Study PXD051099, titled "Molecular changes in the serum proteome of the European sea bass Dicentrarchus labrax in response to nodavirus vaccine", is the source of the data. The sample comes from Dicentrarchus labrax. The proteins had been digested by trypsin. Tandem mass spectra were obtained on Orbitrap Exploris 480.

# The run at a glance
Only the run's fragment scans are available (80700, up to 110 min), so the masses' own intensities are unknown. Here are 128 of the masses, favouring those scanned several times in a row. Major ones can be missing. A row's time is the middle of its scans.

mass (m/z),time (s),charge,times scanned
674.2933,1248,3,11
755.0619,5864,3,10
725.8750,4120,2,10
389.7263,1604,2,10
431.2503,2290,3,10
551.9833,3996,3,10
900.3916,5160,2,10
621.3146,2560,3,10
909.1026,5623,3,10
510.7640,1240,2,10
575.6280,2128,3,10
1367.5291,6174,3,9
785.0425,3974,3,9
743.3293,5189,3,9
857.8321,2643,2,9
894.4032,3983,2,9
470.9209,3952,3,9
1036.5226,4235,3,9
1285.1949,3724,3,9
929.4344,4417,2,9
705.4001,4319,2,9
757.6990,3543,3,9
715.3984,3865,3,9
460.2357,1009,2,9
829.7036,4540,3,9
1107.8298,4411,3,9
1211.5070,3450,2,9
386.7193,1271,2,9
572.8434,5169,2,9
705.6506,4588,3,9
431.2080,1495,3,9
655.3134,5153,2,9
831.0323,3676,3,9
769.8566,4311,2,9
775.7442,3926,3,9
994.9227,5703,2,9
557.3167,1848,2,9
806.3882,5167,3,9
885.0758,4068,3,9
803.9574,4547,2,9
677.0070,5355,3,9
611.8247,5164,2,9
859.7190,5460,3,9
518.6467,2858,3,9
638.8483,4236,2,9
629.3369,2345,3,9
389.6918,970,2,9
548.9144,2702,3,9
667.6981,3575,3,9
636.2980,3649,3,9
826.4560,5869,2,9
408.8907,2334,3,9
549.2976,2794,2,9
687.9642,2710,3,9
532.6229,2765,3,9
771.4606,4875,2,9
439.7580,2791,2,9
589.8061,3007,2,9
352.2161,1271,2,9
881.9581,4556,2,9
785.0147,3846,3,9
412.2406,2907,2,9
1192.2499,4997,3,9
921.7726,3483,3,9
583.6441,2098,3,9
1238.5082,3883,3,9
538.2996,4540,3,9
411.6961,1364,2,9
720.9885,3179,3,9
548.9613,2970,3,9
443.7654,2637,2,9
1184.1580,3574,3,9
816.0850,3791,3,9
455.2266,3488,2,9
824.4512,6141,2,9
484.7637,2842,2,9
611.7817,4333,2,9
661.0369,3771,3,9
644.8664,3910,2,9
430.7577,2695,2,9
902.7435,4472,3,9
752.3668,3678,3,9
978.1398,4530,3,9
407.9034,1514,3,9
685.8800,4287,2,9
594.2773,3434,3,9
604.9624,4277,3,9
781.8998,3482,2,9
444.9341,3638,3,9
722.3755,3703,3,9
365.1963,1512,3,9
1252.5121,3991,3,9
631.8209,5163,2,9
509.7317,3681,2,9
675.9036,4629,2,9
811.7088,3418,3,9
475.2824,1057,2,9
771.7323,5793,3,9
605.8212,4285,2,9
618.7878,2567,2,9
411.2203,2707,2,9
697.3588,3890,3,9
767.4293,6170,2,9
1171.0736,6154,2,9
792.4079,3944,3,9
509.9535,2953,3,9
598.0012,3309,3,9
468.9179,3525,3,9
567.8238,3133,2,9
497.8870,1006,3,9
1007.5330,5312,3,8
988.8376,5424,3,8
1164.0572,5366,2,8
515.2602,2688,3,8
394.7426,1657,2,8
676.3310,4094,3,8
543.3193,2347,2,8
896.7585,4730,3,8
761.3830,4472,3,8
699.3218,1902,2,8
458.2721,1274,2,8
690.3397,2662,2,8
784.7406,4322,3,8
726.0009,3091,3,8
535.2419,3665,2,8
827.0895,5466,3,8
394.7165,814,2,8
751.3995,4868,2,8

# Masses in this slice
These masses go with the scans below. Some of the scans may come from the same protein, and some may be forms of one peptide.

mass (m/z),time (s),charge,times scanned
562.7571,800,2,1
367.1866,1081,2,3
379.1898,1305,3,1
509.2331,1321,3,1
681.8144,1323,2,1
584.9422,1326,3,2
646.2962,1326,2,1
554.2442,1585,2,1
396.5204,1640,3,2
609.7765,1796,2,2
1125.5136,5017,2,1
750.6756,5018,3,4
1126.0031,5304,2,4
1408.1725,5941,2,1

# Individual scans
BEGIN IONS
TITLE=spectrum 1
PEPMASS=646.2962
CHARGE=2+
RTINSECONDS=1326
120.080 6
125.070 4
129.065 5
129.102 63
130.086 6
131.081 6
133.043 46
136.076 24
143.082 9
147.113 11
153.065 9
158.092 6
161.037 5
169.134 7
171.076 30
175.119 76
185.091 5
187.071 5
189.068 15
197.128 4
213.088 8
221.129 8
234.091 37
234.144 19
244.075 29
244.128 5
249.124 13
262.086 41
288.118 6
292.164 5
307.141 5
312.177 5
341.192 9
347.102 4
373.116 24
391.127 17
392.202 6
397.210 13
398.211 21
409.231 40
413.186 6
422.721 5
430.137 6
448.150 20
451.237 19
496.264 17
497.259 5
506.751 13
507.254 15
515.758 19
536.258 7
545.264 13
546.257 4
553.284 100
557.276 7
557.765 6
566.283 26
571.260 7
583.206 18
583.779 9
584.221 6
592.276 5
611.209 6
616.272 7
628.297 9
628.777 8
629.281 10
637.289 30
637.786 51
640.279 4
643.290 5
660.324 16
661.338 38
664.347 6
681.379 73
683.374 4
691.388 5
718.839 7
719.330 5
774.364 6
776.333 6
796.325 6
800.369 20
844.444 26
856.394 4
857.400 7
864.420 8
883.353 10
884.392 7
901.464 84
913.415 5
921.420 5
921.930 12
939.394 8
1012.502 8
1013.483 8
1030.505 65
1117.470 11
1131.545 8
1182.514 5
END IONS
Annotated peaks: y_1 +R at 175.119, y_2 +H at 312.177, y_3 +P at 409.231, y_4 +S at 496.264, y_5 +G at 553.284, y_6 +K at 681.379, y_6++ at 341.192, y_7 +Y at 844.444, y_7++ at 422.721, y_8 +G at 901.464, y_8++ at 451.237, y_9 +E at 1030.505, y_9++ at 515.758, y_10 +T at 1131.545, y_10++ at 566.283, b_2 +C(cam)T at 262.086, b_3 +E at 391.127, b_4 +G at 448.150, b_5 +Y at 611.209, b_7 +KG at 796.325, b_8 +S at 883.353, b_10 +PH at 1117.470, y_1-NH3 at 158.092, y_3-NH3 at 392.202, y_5-NH3 at 536.258, y_6-NH3 at 664.347, y_9-H2O at 1012.502, y_9-NH3 at 1013.483, y_9-H2O++ at 506.751, y_10-H2O++ at 557.276, y_10-NH3++ at 557.765, b_2-H2O at 244.075, b_3-H2O at 373.116, b_4-H2O at 430.137, a_1 at 133.043, a_2 at 234.091, prec-H2O++ at 637.289, prec-NH3++ at 637.786, SP internal at 185.091, EG internal at 187.071, TEG internal at 288.118, YK internal at 292.164, imm. Y at 136.076, y_9-H2O++ isotope at 507.254
Ranked matches:
#1 C(cam)TEGYKGSPHR - very strong
Protein: Sushi domain-containing protein (A0A8C4NNZ1)

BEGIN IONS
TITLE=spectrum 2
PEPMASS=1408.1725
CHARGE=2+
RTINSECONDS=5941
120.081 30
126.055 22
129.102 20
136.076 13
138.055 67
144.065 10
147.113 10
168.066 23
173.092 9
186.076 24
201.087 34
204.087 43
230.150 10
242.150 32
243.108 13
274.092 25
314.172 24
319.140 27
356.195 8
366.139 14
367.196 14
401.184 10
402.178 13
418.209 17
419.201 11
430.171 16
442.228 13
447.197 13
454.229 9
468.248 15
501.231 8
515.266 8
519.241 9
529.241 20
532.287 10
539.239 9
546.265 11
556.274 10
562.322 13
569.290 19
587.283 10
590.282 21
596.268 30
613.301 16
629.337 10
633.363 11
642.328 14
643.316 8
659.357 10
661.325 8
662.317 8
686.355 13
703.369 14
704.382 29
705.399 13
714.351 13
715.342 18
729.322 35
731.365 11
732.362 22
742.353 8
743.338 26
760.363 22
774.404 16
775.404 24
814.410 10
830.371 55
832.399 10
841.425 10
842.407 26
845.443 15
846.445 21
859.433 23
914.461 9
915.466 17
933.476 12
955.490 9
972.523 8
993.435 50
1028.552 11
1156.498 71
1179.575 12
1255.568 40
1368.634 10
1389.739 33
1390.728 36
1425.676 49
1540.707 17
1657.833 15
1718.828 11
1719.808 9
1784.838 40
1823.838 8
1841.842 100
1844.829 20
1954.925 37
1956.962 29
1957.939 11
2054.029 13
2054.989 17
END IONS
Annotated peaks: y_1 +K at 147.113, y_3 +GY at 367.196, y_4 +T at 468.248, y_5 +T at 569.290, y_6 +C(cam) at 729.322, y_7 +T at 830.371, y_8 +Y at 993.435, y_9 +Y at 1156.498, y_10 +V at 1255.568, y_11 +I at 1368.634, y_12 +G at 1425.676, y_13 +D at 1540.707, y_15 +PF at 1784.838, y_16 +G at 1841.842, y_17 +I at 1954.925, b_2 +AE at 201.087, b_3 +I at 314.172, b_4 +Q at 442.228, b_5 +N at 556.274, b_6 +G at 613.301, b_7 +F at 760.363, b_8 +V at 859.433, b_9 +I at 972.523, y_1-H2O at 129.102, y_16-H2O at 1823.838, b_5-NH3 at 539.239, b_6-NH3 at 596.268, b_7-H2O at 742.353, b_7-NH3 at 743.338, b_8-H2O at 841.425, b_8-NH3 at 842.407, b_9-NH3 at 955.490, a_2 at 173.092, a_7 at 732.362, IQ internal at 242.150, QN internal at 243.108, NGF internal at 319.140, IQN internal at 356.195, NGFV internal at 418.209, QNGF internal at 447.197, imm. F at 120.081, imm. Y at 136.076
Ranked matches:
#1 AEIQNGFVIGPFDGIVYYTC(cam)TTGYK as its M+2 isotope - strong
Protein: Sushi domain-containing protein (A0A8C4NNZ1)

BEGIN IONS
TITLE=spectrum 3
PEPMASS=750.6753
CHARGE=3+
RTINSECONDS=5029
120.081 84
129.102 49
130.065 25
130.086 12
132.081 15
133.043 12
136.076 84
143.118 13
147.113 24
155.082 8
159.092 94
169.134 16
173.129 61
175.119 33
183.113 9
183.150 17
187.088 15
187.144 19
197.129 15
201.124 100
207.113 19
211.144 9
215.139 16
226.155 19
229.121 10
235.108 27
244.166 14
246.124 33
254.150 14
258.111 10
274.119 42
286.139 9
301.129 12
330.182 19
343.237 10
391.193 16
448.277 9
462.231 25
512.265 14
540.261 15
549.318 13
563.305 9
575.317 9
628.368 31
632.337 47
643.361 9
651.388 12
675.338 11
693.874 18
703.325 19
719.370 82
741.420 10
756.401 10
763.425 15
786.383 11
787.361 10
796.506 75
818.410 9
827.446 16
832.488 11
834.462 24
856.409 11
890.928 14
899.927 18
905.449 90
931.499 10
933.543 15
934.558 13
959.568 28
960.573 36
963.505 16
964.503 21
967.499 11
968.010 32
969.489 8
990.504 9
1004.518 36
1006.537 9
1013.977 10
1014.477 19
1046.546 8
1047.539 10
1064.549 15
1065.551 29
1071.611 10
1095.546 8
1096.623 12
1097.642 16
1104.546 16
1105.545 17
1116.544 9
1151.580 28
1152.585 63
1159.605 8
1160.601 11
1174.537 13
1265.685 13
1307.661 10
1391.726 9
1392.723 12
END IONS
Annotated peaks: y_1 +R at 175.119, y_3 +SE at 391.193, y_4 +A at 462.231, y_5 +L at 575.317, y_6 +G at 632.337, y_7 +S at 719.370, y_8 +W at 905.449, y_9 +V at 1004.518, b_2 +SW at 274.119, b_7 at 787.361, a_2 at 246.124, imm. C(cam) at 133.043, imm. W at 159.092
Ranked matches:
#1 SWWGAAQC(cam)NGQVWSGLASER - very strong
Protein: Sushi domain-containing protein (A0A8C4NNZ1)
Probably mixed in: FSISTEASLDSTLK (2+, m/z 749.88): y_1 at 147.113, b_2 at 235.108, y_4 at 448.277, y_5 at 563.305, y_7 at 763.425, y_8 at 834.462, y_9 at 963.505, y_10 at 1064.549, y_11 at 1151.580

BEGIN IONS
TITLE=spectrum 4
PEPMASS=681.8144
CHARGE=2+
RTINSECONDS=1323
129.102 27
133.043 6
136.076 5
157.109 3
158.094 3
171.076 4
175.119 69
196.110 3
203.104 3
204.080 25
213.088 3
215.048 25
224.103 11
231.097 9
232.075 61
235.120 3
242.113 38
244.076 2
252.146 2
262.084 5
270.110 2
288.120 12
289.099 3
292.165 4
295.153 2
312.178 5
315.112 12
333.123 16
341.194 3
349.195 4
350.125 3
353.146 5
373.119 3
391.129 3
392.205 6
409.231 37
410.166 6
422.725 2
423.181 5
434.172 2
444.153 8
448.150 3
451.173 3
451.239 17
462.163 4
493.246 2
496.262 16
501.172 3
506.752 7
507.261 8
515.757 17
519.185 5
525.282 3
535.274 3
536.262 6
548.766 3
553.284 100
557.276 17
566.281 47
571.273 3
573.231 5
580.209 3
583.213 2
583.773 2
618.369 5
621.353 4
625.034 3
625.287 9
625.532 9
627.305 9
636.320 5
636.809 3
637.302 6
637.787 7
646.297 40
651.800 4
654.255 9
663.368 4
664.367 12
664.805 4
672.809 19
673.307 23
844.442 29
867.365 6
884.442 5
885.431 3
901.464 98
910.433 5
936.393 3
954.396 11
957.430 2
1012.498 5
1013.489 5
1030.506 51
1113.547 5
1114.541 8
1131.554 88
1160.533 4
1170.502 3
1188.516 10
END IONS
Relative to scan 1, the neutral mass is about 71.04 Da heavier. Shared peaks include scan 1's y_7, y_7++, y_8, y_8++, y_9, y_9++, y_10 and y_10++. Shifted by that mass: that scan's b_2 to 333.123 (b_3 here), b_3 to 462.163 (b_4 here), b_4 to 519.185 (b_5 here), b_7 to 867.365 (b_8 here), b_8 to 954.396 (b_9 here).
Annotated peaks: y_1 +R at 175.119, y_2 +H at 312.178, y_3 +P at 409.231, y_4 +S at 496.262, y_5 +G at 553.284, y_6++ +K at 341.194, y_7 +Y at 844.442, y_7++ at 422.725, y_8 +G at 901.464, y_8++ at 451.239, y_9 +E at 1030.506, y_9++ at 515.757, y_10 +T at 1131.554, y_10++ at 566.281, y_11++ +C(cam) at 646.297, b_2 +AC(cam) at 232.075, b_3 +T at 333.123, b_4 +E at 462.163, b_5 +G at 519.185, b_8 +YKG at 867.365, b_9 +S at 954.396, b_11 +PH at 1188.516, y_1-H2O at 157.109, y_1-NH3 at 158.094, y_2-NH3 at 295.153, y_3-NH3 at 392.205, y_5-H2O at 535.274, y_5-NH3 at 536.262, y_6-H2O at 663.368, y_8-NH3 at 884.442, y_9-H2O at 1012.498, y_9-NH3 at 1013.489, y_9-H2O++ at 506.752, y_10-H2O at 1113.547, y_10-H2O++ at 557.276, y_11-NH3++ at 637.787, b_3-H2O at 315.112, b_4-H2O at 444.153, b_5-H2O at 501.172, b_9-H2O at 936.393, b_11-H2O at 1170.502, a_2 at 204.080, a_4 at 434.172, prec-H2O++ at 672.809, prec-NH3++ at 673.307, TE-CO internal at 203.104, TE-H2O internal at 213.088, GSP-H2O internal at 224.103, TE internal at 231.097, PH internal at 235.120, GSP internal at 242.113, C(cam)T-H2O internal at 244.076, C(cam)T internal at 262.084, TEG-H2O internal at 270.110, TEG internal at 288.120, YK internal at 292.165, C(cam)TE-H2O internal at 373.119, C(cam)TE internal at 391.129, C(cam)TEG internal at 448.150, imm. C(cam) at 133.043, imm. Y at 136.076
Ranked matches:
#1 AC(cam)TEGYKGSPHR - very strong
Protein: Sushi domain-containing protein (A0A8C4NNZ1)

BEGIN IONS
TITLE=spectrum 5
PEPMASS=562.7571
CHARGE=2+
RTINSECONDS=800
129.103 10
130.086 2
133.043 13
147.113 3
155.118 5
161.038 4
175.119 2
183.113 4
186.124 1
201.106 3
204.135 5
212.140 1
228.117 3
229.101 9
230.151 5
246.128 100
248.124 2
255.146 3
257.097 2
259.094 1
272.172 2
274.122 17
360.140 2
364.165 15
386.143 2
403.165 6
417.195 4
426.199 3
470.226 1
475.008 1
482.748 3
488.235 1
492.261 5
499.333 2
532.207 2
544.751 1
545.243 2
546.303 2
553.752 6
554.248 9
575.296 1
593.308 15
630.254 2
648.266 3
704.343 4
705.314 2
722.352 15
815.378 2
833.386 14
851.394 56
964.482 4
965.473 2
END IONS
Annotated peaks: y_1 +K at 147.113, y_2 +G at 204.135, y_3 +C(cam) at 364.165, y_4 +K at 492.261, y_5 +T at 593.308, y_6 +E at 722.352, y_7 +E at 851.394, y_7++ at 426.199, y_8 +I at 964.482, y_8++ at 482.748, b_2 +C(cam)I at 274.122, b_3 +E at 403.165, b_4 +E at 532.207, y_1-H2O at 129.103, y_1-NH3 at 130.086, y_2-H2O at 186.124, y_5-H2O at 575.296, y_6-H2O at 704.343, y_7-H2O at 833.386, y_7-H2O++ at 417.195, a_1 at 133.043, a_2 at 246.128, prec-H2O++ at 553.752, prec-NH3++ at 554.248, TK-H2O internal at 212.140, TK internal at 230.151, EE internal at 259.094, EET internal at 360.140, EETK internal at 488.235
Ranked matches:
#1 C(cam)IEETKC(cam)GK - very strong
Protein: Sushi domain-containing protein (A0A8C4NNZ1)

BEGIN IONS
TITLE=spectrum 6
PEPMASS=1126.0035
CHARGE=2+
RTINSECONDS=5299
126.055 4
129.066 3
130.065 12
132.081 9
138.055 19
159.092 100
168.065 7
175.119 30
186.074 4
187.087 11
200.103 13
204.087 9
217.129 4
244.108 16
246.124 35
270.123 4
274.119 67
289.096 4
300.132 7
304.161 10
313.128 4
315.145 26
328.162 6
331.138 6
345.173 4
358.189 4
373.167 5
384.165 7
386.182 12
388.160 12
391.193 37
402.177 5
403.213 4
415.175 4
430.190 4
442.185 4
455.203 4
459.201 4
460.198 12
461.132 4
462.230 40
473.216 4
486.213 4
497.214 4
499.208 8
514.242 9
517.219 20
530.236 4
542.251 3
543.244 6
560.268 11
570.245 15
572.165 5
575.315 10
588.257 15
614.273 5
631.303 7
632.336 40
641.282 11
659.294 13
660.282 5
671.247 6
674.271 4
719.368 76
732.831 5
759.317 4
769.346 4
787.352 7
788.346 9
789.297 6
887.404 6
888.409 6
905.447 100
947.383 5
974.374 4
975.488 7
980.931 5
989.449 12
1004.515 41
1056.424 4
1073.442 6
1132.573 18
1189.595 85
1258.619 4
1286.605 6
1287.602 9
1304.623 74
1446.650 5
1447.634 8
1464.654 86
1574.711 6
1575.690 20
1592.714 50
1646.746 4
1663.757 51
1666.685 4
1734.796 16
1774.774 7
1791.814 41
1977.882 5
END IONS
Against scan 3, this peptide measures about 0.99 Da heavier. Recurring here: scan 3's y_1, y_3, y_4, y_5, y_6, y_7, y_8 and y_9.
Annotated peaks: y_1 +R at 175.119, y_2 +E at 304.161, y_3 +S at 391.193, y_4 +A at 462.230, y_5 +L at 575.315, y_6 +G at 632.336, y_7 +S at 719.368, y_8 +W at 905.447, y_9 +V at 1004.515, y_10 +Q at 1132.573, y_11 +G at 1189.595, y_12 +N(deam) at 1304.623, y_13 +C(cam) at 1464.654, y_13++ at 732.831, y_14 +Q at 1592.714, y_15 +A at 1663.757, y_16 +A at 1734.796, y_17 +G at 1791.814, y_18 +W at 1977.882, y_18++ at 989.449, b_2 +SW at 274.119, b_3 +W at 460.198, b_4 +G at 517.219, b_5 +A at 588.257, b_6 +A at 659.294, b_7 +Q at 787.352, b_8 +C(cam) at 947.383, y_12-H2O at 1286.605, y_12-NH3 at 1287.602, y_13-H2O at 1446.650, y_13-NH3 at 1447.634, y_14-H2O at 1574.711, y_14-NH3 at 1575.690, y_14-NH3++ at 788.346, y_17-NH3 at 1774.774, y_17-H2O++ at 887.404, y_18-NH3++ at 980.931, b_3-H2O at 442.185, b_4-H2O at 499.208, b_5-H2O at 570.245, b_6-H2O at 641.282, b_7-H2O at 769.346, a_2 at 246.124, a_6 at 631.303, GA internal at 129.066, AQ internal at 200.103, WG internal at 244.108, QC(cam) internal at 289.096, WSG-H2O internal at 313.128, WGA internal at 315.145, GAAQ internal at 328.162, WSG internal at 331.138, WW-CO internal at 345.173, WW internal at 373.167, WGAA internal at 386.182, WWG internal at 430.190, imm. W at 159.092
Ranked matches:
#1 SWWGAAQC(cam)N(deam)GQVWSGLASER - very strong
Protein: Sushi domain-containing protein (A0A8C4NNZ1)

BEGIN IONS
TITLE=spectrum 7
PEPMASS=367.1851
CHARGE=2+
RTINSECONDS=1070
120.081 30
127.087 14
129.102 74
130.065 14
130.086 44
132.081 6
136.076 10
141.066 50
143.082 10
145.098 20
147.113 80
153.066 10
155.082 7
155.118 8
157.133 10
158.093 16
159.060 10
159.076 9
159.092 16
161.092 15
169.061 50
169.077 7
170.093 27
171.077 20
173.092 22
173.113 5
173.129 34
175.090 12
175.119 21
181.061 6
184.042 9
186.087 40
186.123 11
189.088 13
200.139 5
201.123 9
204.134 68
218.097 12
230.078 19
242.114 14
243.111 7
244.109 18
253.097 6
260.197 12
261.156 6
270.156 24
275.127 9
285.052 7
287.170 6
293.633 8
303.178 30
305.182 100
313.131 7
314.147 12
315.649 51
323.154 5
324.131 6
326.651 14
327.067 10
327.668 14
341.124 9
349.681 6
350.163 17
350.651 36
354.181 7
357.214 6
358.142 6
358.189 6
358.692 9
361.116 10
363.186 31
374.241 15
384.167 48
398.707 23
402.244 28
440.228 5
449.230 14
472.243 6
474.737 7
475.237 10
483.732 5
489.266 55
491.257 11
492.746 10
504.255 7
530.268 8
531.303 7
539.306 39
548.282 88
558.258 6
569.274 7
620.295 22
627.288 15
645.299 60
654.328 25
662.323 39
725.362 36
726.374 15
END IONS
Annotated peaks: y_1 +K at 147.113, y_2 +G at 204.134, y_3 +T at 305.182, y_4 +W at 491.257, y_5 +G at 548.282, y_6 +N at 662.323, b_2 +AN at 186.087, b_3 +G at 243.111, y_1-H2O at 129.102, y_1-NH3 at 130.086, y_2-H2O at 186.123, y_3-H2O at 287.170, y_5-H2O at 530.268, y_6-NH3 at 645.299, y_6-NH3++ at 323.154, b_2-NH3 at 169.061, a_2 at 158.093, imm. W at 159.092
Ranked matches:
#1 ANGWTGK - very strong
Protein: Sushi domain-containing protein (A0A8C4NNZ1)
Probably mixed in: LSTAADHVGAR (3+, m/z 366.53): y_1 at 175.119, b_2 at 201.123, y_3 at 303.178, y_4 at 402.244, y_5 at 539.306, y_6 at 654.328

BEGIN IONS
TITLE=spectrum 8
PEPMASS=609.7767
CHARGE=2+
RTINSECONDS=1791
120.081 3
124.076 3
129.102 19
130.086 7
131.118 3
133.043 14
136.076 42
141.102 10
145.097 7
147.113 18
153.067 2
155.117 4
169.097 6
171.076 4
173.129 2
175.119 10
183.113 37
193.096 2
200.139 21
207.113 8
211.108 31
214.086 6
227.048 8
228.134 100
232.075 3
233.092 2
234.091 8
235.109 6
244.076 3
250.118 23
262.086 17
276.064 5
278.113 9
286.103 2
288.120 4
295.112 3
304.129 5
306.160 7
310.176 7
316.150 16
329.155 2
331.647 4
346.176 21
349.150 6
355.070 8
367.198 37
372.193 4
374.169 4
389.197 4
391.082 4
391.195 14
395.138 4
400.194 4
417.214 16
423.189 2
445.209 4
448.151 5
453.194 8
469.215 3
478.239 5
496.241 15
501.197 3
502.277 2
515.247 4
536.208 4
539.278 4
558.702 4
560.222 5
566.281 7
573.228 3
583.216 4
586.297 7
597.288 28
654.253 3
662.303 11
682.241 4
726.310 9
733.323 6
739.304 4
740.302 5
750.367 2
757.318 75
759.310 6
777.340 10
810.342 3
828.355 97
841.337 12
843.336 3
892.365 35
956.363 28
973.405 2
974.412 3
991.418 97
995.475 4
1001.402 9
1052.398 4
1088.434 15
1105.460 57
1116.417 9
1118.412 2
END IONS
Annotated peaks: y_1 +K at 147.113, y_2 +Y at 310.176, y_3 +G at 367.198, y_4 +E at 496.241, y_5 +T at 597.288, y_6 +C(cam) at 757.318, y_7 +A at 828.355, y_8 +Y at 991.418, y_9 +N at 1105.460, b_2 +IN at 228.134, b_3 +Y at 391.195, y_1-H2O at 129.102, y_1-NH3 at 130.086, y_6-H2O at 739.304, y_7-H2O at 810.342, y_8-H2O at 973.405, y_9-NH3 at 1088.434, b_2-NH3 at 211.108, b_3-NH3 at 374.169, b_4-NH3 at 445.209, a_2 at 200.139, YA-CO internal at 207.113, AC(cam) internal at 232.075, C(cam)T-CO internal at 234.091, YA internal at 235.109, C(cam)T-H2O internal at 244.076, NY-CO internal at 250.118, C(cam)T internal at 262.086, NY internal at 278.113, TEG internal at 288.120, NYA internal at 349.150, YAC(cam) internal at 395.138, C(cam)TEG internal at 448.151, imm. C(cam) at 133.043, imm. Y at 136.076, y_8-H2O isotope at 974.412
Ranked matches:
#1 INYAC(cam)TEGYK - very strong
Protein: Sushi domain-containing protein (A0A8C4NNZ1)

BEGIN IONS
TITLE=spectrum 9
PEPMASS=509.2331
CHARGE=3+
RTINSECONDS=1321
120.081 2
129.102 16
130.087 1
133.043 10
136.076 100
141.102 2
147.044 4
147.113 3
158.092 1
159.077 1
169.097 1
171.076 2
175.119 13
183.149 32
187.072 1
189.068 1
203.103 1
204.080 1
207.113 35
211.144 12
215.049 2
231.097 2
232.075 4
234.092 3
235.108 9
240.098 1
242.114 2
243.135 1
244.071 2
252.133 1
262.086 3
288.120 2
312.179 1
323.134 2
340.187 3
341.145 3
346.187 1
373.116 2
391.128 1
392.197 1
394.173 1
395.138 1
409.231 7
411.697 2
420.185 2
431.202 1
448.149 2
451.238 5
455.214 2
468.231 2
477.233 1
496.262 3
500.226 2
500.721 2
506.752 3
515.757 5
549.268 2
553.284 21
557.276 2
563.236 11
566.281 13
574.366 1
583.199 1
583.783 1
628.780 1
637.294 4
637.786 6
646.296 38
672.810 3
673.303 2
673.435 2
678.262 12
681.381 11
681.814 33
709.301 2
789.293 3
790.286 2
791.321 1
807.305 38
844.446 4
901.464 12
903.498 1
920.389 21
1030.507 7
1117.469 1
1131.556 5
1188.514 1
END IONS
Relative to scan 4, the neutral mass is about 163.06 Da heavier. Recurring here: scan 4's y_7, y_8, y_8++, y_9, y_9++, y_10, y_10++ and y_11++. Shifted by that mass: that scan's b_2 to 395.138 (b_3 here), b_9 to 1117.469 (b_10 here).
Annotated peaks: y_1 +R at 175.119, y_2 +H at 312.179, y_3 +P at 409.231, y_4 +S at 496.262, y_5 +G at 553.284, y_6 +K at 681.381, y_7 +Y at 844.446, y_8 +G at 901.464, y_8++ at 451.238, y_9 +E at 1030.507, y_9++ at 515.757, y_10 +T at 1131.556, y_10++ at 566.281, y_11++ +C(cam) at 646.296, y_11+++ at 431.202, y_12++ +A at 681.814, b_2 +YA at 235.108, b_3 +C(cam) at 395.138, b_10 at 1117.469, y_1-NH3 at 158.092, y_9-H2O++ at 506.752, y_10-H2O++ at 557.276, y_11-H2O++ at 637.294, y_11-NH3++ at 637.786, y_12-H2O++ at 672.810, y_12-NH3++ at 673.303, a_2 at 207.113, EG-CO internal at 159.077, EG internal at 187.072, TE-CO internal at 203.103, AC(cam)-CO internal at 204.080, TE internal at 231.097, AC(cam) internal at 232.075, C(cam)T-CO internal at 234.092, GSP internal at 242.114, C(cam)T internal at 262.086, TEG internal at 288.120, C(cam)TE-H2O internal at 373.116, C(cam)TE internal at 391.128, C(cam)TEG internal at 448.149, imm. C(cam) at 133.043, imm. Y at 136.076
Ranked matches:
#1 YAC(cam)TEGYKGSPHR - very strong
Protein: Sushi domain-containing protein (A0A8C4NNZ1)

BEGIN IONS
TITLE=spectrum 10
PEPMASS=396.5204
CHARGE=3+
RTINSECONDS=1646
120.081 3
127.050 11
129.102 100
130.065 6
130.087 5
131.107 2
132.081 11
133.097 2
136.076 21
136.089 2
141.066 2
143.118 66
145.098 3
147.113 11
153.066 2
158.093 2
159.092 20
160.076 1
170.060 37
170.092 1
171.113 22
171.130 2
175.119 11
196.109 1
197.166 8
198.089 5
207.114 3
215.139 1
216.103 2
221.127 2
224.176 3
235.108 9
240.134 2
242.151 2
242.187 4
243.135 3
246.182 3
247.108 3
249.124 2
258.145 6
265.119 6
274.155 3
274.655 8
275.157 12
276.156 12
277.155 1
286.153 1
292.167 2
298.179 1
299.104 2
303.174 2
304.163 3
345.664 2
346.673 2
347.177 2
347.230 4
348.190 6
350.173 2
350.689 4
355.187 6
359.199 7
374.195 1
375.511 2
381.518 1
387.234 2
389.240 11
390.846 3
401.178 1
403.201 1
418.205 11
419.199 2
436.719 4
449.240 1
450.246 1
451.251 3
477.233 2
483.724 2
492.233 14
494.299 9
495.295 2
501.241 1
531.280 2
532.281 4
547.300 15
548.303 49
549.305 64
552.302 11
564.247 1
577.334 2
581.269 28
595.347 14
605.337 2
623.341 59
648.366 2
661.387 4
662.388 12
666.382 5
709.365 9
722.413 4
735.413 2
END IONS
Annotated peaks: y_1 +R at 175.119, y_2 +E at 304.163, y_3 +N at 418.205, y_4 +Y at 581.269, y_5 +K at 709.365, y_5++ at 355.187, y_6++ +Y at 436.719, y_7++ +E at 501.241, y_1-NH3 at 158.093, y_2-H2O at 286.153, y_3-NH3 at 401.178, y_4-NH3 at 564.247, y_5-NH3++ at 346.673, y_7-H2O++ at 492.233, prec-NH3+++ at 390.846, imm. Y at 136.076, imm. W at 159.092
Ranked matches:
#1 WEYKYNER - very strong
Protein: Sushi domain-containing protein (A0A8C4NNZ1)
Probably mixed in: AVAYLEK (2+, m/z 397.23): y_1 at 147.113, b_2 at 171.113, b_3 at 242.151, y_2 at 276.156, y_3 at 389.240, y_4 at 552.302, y_5 at 623.341, y_6 at 722.413

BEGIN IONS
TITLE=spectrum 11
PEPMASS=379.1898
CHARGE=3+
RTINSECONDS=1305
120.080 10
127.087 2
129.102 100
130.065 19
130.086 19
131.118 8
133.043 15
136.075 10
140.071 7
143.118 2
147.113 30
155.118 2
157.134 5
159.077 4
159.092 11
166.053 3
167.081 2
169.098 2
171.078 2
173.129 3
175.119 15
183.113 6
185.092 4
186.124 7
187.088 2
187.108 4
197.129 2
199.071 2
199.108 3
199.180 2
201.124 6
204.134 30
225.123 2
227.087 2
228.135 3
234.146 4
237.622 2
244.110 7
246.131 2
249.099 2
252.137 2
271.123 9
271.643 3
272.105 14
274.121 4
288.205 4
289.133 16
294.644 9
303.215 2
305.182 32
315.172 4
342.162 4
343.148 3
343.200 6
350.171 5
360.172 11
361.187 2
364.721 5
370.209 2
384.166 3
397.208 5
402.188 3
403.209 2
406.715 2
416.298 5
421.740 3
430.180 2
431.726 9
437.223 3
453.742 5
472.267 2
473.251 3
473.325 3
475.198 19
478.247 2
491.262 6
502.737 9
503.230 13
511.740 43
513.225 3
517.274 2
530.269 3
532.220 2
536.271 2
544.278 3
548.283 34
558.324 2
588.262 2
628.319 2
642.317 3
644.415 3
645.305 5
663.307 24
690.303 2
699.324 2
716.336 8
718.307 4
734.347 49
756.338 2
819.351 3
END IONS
Relative to scan 7, this peptide measures about 402.19 Da heavier. Shared peaks include that scan's y_1, y_2, y_3, y_4 and y_5. Moved by the same mass: scan 7's b_3 to 645.305 (b_6 here).
Annotated peaks: y_1 +K at 147.113, y_2 +G at 204.134, y_3 +T at 305.182, y_4 +W at 491.262, y_4++ at 246.131, y_5 +G at 548.283, y_6 +N(deam) at 663.307, y_7 +A at 734.347, y_8++ +K at 431.726, y_9++ +C(cam) at 511.740, b_2 +IC(cam) at 274.121, b_4 +KA at 473.251, b_5++ +N(deam) at 294.644, b_6 +G at 645.305, y_1-H2O at 129.102, y_1-NH3 at 130.086, y_2-H2O at 186.124, y_2-NH3 at 187.108, y_4-NH3++ at 237.622, y_5-H2O at 530.269, y_7-H2O at 716.336, y_9-H2O++ at 502.737, y_9-NH3++ at 503.230, TG internal at 159.077, GW internal at 244.110, C(cam)K internal at 289.133, C(cam)KA internal at 360.172, C(cam)KAN(deam) internal at 475.198, imm. C(cam) at 133.043, imm. W at 159.092
Ranked matches:
#1 IC(cam)KAN(deam)GWTGK - very strong
Protein: Sushi domain-containing protein (A0A8C4NNZ1)

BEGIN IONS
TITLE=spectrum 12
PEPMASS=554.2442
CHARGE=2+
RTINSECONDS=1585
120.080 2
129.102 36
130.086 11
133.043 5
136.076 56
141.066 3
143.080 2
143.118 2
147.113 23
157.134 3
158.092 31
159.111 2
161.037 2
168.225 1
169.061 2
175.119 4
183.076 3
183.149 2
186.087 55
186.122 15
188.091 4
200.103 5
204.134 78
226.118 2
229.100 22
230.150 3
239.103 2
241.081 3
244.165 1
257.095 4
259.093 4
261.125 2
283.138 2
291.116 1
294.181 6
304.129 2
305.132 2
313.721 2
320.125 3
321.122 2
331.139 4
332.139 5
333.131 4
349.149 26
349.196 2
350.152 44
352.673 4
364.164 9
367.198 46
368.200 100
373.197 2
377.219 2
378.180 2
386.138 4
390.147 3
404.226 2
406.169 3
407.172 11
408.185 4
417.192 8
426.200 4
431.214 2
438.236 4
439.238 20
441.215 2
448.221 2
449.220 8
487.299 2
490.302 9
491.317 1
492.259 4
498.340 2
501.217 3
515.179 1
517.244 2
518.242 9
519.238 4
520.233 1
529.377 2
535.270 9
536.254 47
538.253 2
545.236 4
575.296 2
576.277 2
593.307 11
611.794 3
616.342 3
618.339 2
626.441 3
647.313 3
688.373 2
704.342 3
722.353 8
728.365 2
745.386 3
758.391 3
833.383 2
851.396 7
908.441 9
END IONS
Against scan 5, this peptide measures about 17.03 Da lighter. The peaks in common include scan 5's y_1, y_2, y_3, y_4, y_5, y_6, y_7 and y_7++. Moved by the same mass: scan 5's b_2 to 257.095, b_3 to 386.138, b_4 to 515.179.
Annotated peaks: y_1 +K at 147.113, y_2 +G at 204.134, y_3 +C(cam) at 364.164, y_4 +K at 492.259, y_5 +T at 593.307, y_6 +E at 722.353, y_7 +E at 851.396, y_7++ at 426.200, b_2 +C(pyrocam)I at 257.095, b_3 +E at 386.138, b_4 +E at 515.179, y_1-H2O at 129.102, y_1-NH3 at 130.086, y_2-H2O at 186.122, y_5-H2O at 575.296, y_5-NH3 at 576.277, y_6-H2O at 704.342, y_6-H2O++ at 352.673, y_7-H2O at 833.383, y_7-H2O++ at 417.192, a_2 at 229.100, prec-H2O++ at 545.236, imm. C(cam) at 133.043
Ranked matches:
#1 C(pyrocam)IEETKC(cam)GK - moderate
Protein: Sushi domain-containing protein (A0A8C4NNZ1), if the peptide is right

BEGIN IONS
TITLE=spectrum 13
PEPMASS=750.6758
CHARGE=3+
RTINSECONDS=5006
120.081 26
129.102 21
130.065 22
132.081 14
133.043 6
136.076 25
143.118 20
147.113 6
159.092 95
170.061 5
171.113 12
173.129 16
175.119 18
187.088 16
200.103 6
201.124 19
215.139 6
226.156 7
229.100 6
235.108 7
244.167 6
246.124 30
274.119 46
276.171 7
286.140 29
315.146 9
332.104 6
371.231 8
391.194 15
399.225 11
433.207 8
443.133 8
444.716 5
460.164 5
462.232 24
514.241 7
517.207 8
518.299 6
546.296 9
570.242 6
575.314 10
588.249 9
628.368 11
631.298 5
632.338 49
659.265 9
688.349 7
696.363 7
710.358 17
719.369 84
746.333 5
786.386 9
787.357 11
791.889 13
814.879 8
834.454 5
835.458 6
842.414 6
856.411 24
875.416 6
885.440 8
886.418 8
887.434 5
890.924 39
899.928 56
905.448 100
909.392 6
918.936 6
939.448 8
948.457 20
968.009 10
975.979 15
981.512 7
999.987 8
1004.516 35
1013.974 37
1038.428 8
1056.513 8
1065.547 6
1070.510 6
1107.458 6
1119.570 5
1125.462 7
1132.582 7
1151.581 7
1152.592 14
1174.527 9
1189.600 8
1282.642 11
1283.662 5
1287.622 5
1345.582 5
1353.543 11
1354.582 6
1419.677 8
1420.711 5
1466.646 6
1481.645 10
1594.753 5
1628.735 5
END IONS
Same precursor as scan 3 and at about the same time. Shared peaks include scan 3's y_1, y_3, y_4, y_5, y_6, y_7, y_8 and y_9.
Annotated peaks: y_1 +R at 175.119, y_3 +SE at 391.194, y_4 +A at 462.232, y_5 +L at 575.314, y_6 +G at 632.338, y_7 +S at 719.369, y_8 +W at 905.448, y_9 +V at 1004.516, y_10 +Q at 1132.582, y_11 +G at 1189.600, b_2 +SW at 274.119, b_7 at 787.357, b_12 at 1345.582, y_8-H2O at 887.434, y_8-NH3++ at 444.716, b_5-H2O at 570.242, a_2 at 246.124, GAA internal at 200.103, WGA internal at 315.146, C(cam)NG internal at 332.104, QC(cam)NG internal at 460.164, imm. C(cam) at 133.043, imm. W at 159.092
Ranked matches:
#1 SWWGAAQC(cam)NGQVWSGLASER - very strong
Protein: Sushi domain-containing protein (A0A8C4NNZ1)

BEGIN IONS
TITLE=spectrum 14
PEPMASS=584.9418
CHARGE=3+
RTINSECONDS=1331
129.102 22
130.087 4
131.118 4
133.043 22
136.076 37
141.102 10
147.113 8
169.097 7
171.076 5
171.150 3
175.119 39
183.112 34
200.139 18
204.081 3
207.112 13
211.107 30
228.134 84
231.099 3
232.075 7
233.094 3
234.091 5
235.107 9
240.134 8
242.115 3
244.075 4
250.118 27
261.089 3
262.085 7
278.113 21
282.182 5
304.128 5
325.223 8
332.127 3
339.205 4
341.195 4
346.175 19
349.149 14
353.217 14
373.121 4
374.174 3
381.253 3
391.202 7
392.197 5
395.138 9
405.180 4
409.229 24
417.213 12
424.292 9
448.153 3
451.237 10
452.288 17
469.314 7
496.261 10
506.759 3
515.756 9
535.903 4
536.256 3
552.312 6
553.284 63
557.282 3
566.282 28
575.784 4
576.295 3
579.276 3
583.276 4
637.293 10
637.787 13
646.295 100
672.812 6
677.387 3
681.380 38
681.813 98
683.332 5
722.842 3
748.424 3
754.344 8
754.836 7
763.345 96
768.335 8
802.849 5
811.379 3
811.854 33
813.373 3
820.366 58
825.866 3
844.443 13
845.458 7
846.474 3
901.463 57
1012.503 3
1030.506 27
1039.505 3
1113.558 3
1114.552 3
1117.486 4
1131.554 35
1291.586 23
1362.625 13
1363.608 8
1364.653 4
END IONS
Compared with scan 9, the neutral mass is about 227.13 Da heavier. The peaks in common include that scan's y_8, y_8++, y_9, y_9++, y_10, y_10++, y_11++ and y_12++.
Annotated peaks: y_1 +R at 175.119, y_3 +PH at 409.229, y_4 +S at 496.261, y_5 +G at 553.284, y_6 +K at 681.380, y_6++ at 341.195, y_7 +Y at 844.443, y_8 +G at 901.463, y_8++ at 451.237, y_9 +E at 1030.506, y_9++ at 515.756, y_10 +T at 1131.554, y_10++ at 566.282, y_11 +C(cam) at 1291.586, y_11++ at 646.295, y_12 +A at 1362.625, y_12++ at 681.813, y_13++ +Y at 763.345, y_14++ +N at 820.366, b_2 +IN at 228.134, b_3 +Y at 391.202, y_5-NH3 at 536.256, y_9-H2O at 1012.503, y_11-H2O++ at 637.293, y_11-NH3++ at 637.787, y_12-H2O++ at 672.812, y_13-H2O++ at 754.344, y_13-NH3++ at 754.836, y_14-NH3++ at 811.854, b_2-NH3 at 211.107, b_3-NH3 at 374.174, a_2 at 200.139, AC(cam)-CO internal at 204.081, YA-CO internal at 207.112, TE internal at 231.099, AC(cam) internal at 232.075, C(cam)T-CO internal at 234.091, YA internal at 235.107, GSP internal at 242.115, C(cam)T-H2O internal at 244.075, NY-CO internal at 250.118, C(cam)T internal at 262.085, NY internal at 278.113, NYA internal at 349.149, YAC(cam) internal at 395.138, C(cam)TEG internal at 448.153, imm. C(cam) at 133.043, imm. Y at 136.076
Ranked matches:
#1 INYAC(cam)TEGYKGSPHR - very strong
Protein: Sushi domain-containing protein (A0A8C4NNZ1)

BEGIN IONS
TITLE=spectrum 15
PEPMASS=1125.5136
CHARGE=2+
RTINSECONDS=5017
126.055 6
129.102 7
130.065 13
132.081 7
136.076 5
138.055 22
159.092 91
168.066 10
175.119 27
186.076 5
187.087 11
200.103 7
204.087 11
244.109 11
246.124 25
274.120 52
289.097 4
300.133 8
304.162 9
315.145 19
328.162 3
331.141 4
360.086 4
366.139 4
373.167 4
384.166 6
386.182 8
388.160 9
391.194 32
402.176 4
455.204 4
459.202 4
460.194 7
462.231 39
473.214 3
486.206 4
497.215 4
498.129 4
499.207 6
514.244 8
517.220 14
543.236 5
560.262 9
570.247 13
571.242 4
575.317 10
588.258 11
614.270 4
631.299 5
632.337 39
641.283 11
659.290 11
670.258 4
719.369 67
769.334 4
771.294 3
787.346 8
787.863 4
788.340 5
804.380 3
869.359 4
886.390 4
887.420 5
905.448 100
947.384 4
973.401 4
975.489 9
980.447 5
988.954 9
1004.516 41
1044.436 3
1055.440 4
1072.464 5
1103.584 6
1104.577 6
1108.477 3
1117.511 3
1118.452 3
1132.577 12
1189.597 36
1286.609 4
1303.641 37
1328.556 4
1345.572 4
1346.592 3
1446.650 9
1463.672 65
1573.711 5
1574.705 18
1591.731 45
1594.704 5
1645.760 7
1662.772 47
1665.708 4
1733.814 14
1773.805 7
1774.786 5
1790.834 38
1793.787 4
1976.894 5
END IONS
The same neutral mass as scan 13, at another charge and at about the same time. Shared peaks include that scan's y_4, y_5, y_6, y_7, y_8, y_9, y_10 and y_11.
Annotated peaks: y_1 +R at 175.119, y_2 +E at 304.162, y_3 +S at 391.194, y_4 +A at 462.231, y_5 +L at 575.317, y_6 +G at 632.337, y_7 +S at 719.369, y_8 +W at 905.448, y_9 +V at 1004.516, y_10 +Q at 1132.577, y_11 +G at 1189.597, y_12 +N at 1303.641, y_13 +C(cam) at 1463.672, y_14 +Q at 1591.731, y_15 +A at 1662.772, y_16 +A at 1733.814, y_17 +G at 1790.834, y_18 +W at 1976.894, y_18++ at 988.954, b_2 +SW at 274.120, b_3 +W at 460.194, b_4 +G at 517.220, b_5 +A at 588.258, b_6 +A at 659.290, b_7 +Q at 787.346, b_8 +C(cam) at 947.384, b_10 +NG at 1118.452, b_12 +QV at 1345.572, y_12-NH3 at 1286.609, y_13-NH3 at 1446.650, y_14-H2O at 1573.711, y_14-NH3 at 1574.705, y_14-NH3++ at 787.863, y_17-NH3 at 1773.805, y_18-NH3++ at 980.447, b_4-H2O at 499.207, b_5-H2O at 570.247, b_6-H2O at 641.283, b_12-NH3 at 1328.556, a_2 at 246.124, a_5 at 560.262, a_6 at 631.299, AQ internal at 200.103, WG internal at 244.109, QC(cam) internal at 289.097, NGQ internal at 300.133, WGA internal at 315.145, GAAQ internal at 328.162, WSG internal at 331.141, WW internal at 373.167, WGAA internal at 386.182, imm. W at 159.092
Ranked matches:
#1 SWWGAAQC(cam)NGQVWSGLASER - very strong
Protein: Sushi domain-containing protein (A0A8C4NNZ1)

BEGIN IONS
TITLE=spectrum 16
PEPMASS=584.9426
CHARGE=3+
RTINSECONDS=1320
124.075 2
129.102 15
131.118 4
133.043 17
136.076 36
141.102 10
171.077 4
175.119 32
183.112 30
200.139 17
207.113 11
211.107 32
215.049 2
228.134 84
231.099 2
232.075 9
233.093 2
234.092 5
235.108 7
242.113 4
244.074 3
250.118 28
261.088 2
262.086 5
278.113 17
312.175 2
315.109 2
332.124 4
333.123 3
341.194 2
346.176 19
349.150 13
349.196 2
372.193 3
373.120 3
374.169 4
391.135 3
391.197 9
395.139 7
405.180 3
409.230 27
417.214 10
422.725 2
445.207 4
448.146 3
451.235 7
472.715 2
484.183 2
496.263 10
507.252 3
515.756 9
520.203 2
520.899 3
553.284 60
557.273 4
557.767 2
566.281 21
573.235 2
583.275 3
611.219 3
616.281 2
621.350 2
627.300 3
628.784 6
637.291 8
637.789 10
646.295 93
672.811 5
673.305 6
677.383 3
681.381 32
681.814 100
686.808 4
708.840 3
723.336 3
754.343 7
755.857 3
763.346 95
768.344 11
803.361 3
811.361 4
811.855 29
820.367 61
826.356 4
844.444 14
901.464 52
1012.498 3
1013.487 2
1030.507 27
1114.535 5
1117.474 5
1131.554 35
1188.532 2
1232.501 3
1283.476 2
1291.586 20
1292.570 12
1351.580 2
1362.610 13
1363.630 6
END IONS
Same precursor as scan 14 and at about the same time. Recurring here: that scan's y_10, y_10++, y_11, y_11++, y_12, y_12++, y_13++ and y_14++.
Annotated peaks: y_1 +R at 175.119, y_2 +H at 312.175, y_3 +P at 409.230, y_4 +S at 496.263, y_5 +G at 553.284, y_6 +K at 681.381, y_6++ at 341.194, y_7 +Y at 844.444, y_7++ at 422.725, y_8 +G at 901.464, y_8++ at 451.235, y_9 +E at 1030.507, y_9++ at 515.756, y_10 +T at 1131.554, y_10++ at 566.281, y_11 +C(cam) at 1291.586, y_11++ at 646.295, y_12 +A at 1362.610, y_12++ at 681.814, y_13++ +Y at 763.346, y_14++ +N at 820.367, b_2 +IN at 228.134, b_3 +Y at 391.197, y_9-H2O at 1012.498, y_9-NH3 at 1013.487, y_10-NH3 at 1114.535, y_10-H2O++ at 557.273, y_10-NH3++ at 557.767, y_11-H2O++ at 637.291, y_11-NH3++ at 637.789, y_12-NH3++ at 673.305, y_13-H2O++ at 754.343, y_14-H2O++ at 811.361, y_14-NH3++ at 811.855, b_2-NH3 at 211.107, b_3-NH3 at 374.169, b_4-NH3 at 445.207, a_2 at 200.139, YA-CO internal at 207.113, TE internal at 231.099, AC(cam) internal at 232.075, C(cam)T-CO internal at 234.092, YA internal at 235.108, GSP internal at 242.113, C(cam)T-H2O internal at 244.074, NY-CO internal at 250.118, C(cam)T internal at 262.086, NY internal at 278.113, AC(cam)T internal at 333.123, NYA internal at 349.150, YAC(cam) internal at 395.139, C(cam)TEG internal at 448.146, imm. C(cam) at 133.043, imm. Y at 136.076
Ranked matches:
#1 INYAC(cam)TEGYKGSPHR - very strong
Protein: Sushi domain-containing protein (A0A8C4NNZ1)

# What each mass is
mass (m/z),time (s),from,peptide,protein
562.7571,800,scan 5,C(cam)IEETKC(cam)GK,Sushi domain-containing protein (A0A8C4NNZ1)
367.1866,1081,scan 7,ANGWTGK,Sushi domain-containing protein (A0A8C4NNZ1)
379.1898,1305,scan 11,IC(cam)KAN(deam)GWTGK,Sushi domain-containing protein (A0A8C4NNZ1)
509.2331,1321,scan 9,YAC(cam)TEGYKGSPHR,Sushi domain-containing protein (A0A8C4NNZ1)
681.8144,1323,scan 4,AC(cam)TEGYKGSPHR,Sushi domain-containing protein (A0A8C4NNZ1)
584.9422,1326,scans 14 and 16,INYAC(cam)TEGYKGSPHR,Sushi domain-containing protein (A0A8C4NNZ1)
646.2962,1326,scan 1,C(cam)TEGYKGSPHR,Sushi domain-containing protein (A0A8C4NNZ1)
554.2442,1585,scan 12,C(pyrocam)IEETKC(cam)GK (uncertain),"Sushi domain-containing protein (A0A8C4NNZ1), if the peptide is right"
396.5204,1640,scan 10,WEYKYNER,Sushi domain-containing protein (A0A8C4NNZ1)
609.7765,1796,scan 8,INYAC(cam)TEGYK,Sushi domain-containing protein (A0A8C4NNZ1)
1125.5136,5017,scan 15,SWWGAAQC(cam)NGQVWSGLASER,Sushi domain-containing protein (A0A8C4NNZ1)
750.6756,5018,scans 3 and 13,SWWGAAQC(cam)NGQVWSGLASER,Sushi domain-containing protein (A0A8C4NNZ1)
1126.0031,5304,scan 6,SWWGAAQC(cam)N(deam)GQVWSGLASER,Sushi domain-containing protein (A0A8C4NNZ1)
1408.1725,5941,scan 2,AEIQNGFVIGPFDGIVYYTC(cam)TTGYK as its M+2 isotope,Sushi domain-containing protein (A0A8C4NNZ1)

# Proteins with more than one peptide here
- Scans 1, 2, 3, 4, 5, 6, 7, 8, 9, 10, 11, 13, 14, 15 and 16: 11 peptides of Sushi domain-containing protein (A0A8C4NNZ1). These scans cover residues 517-549, 558-582 and 587-615 of its 1129 residues. Scan 12 may belong here too.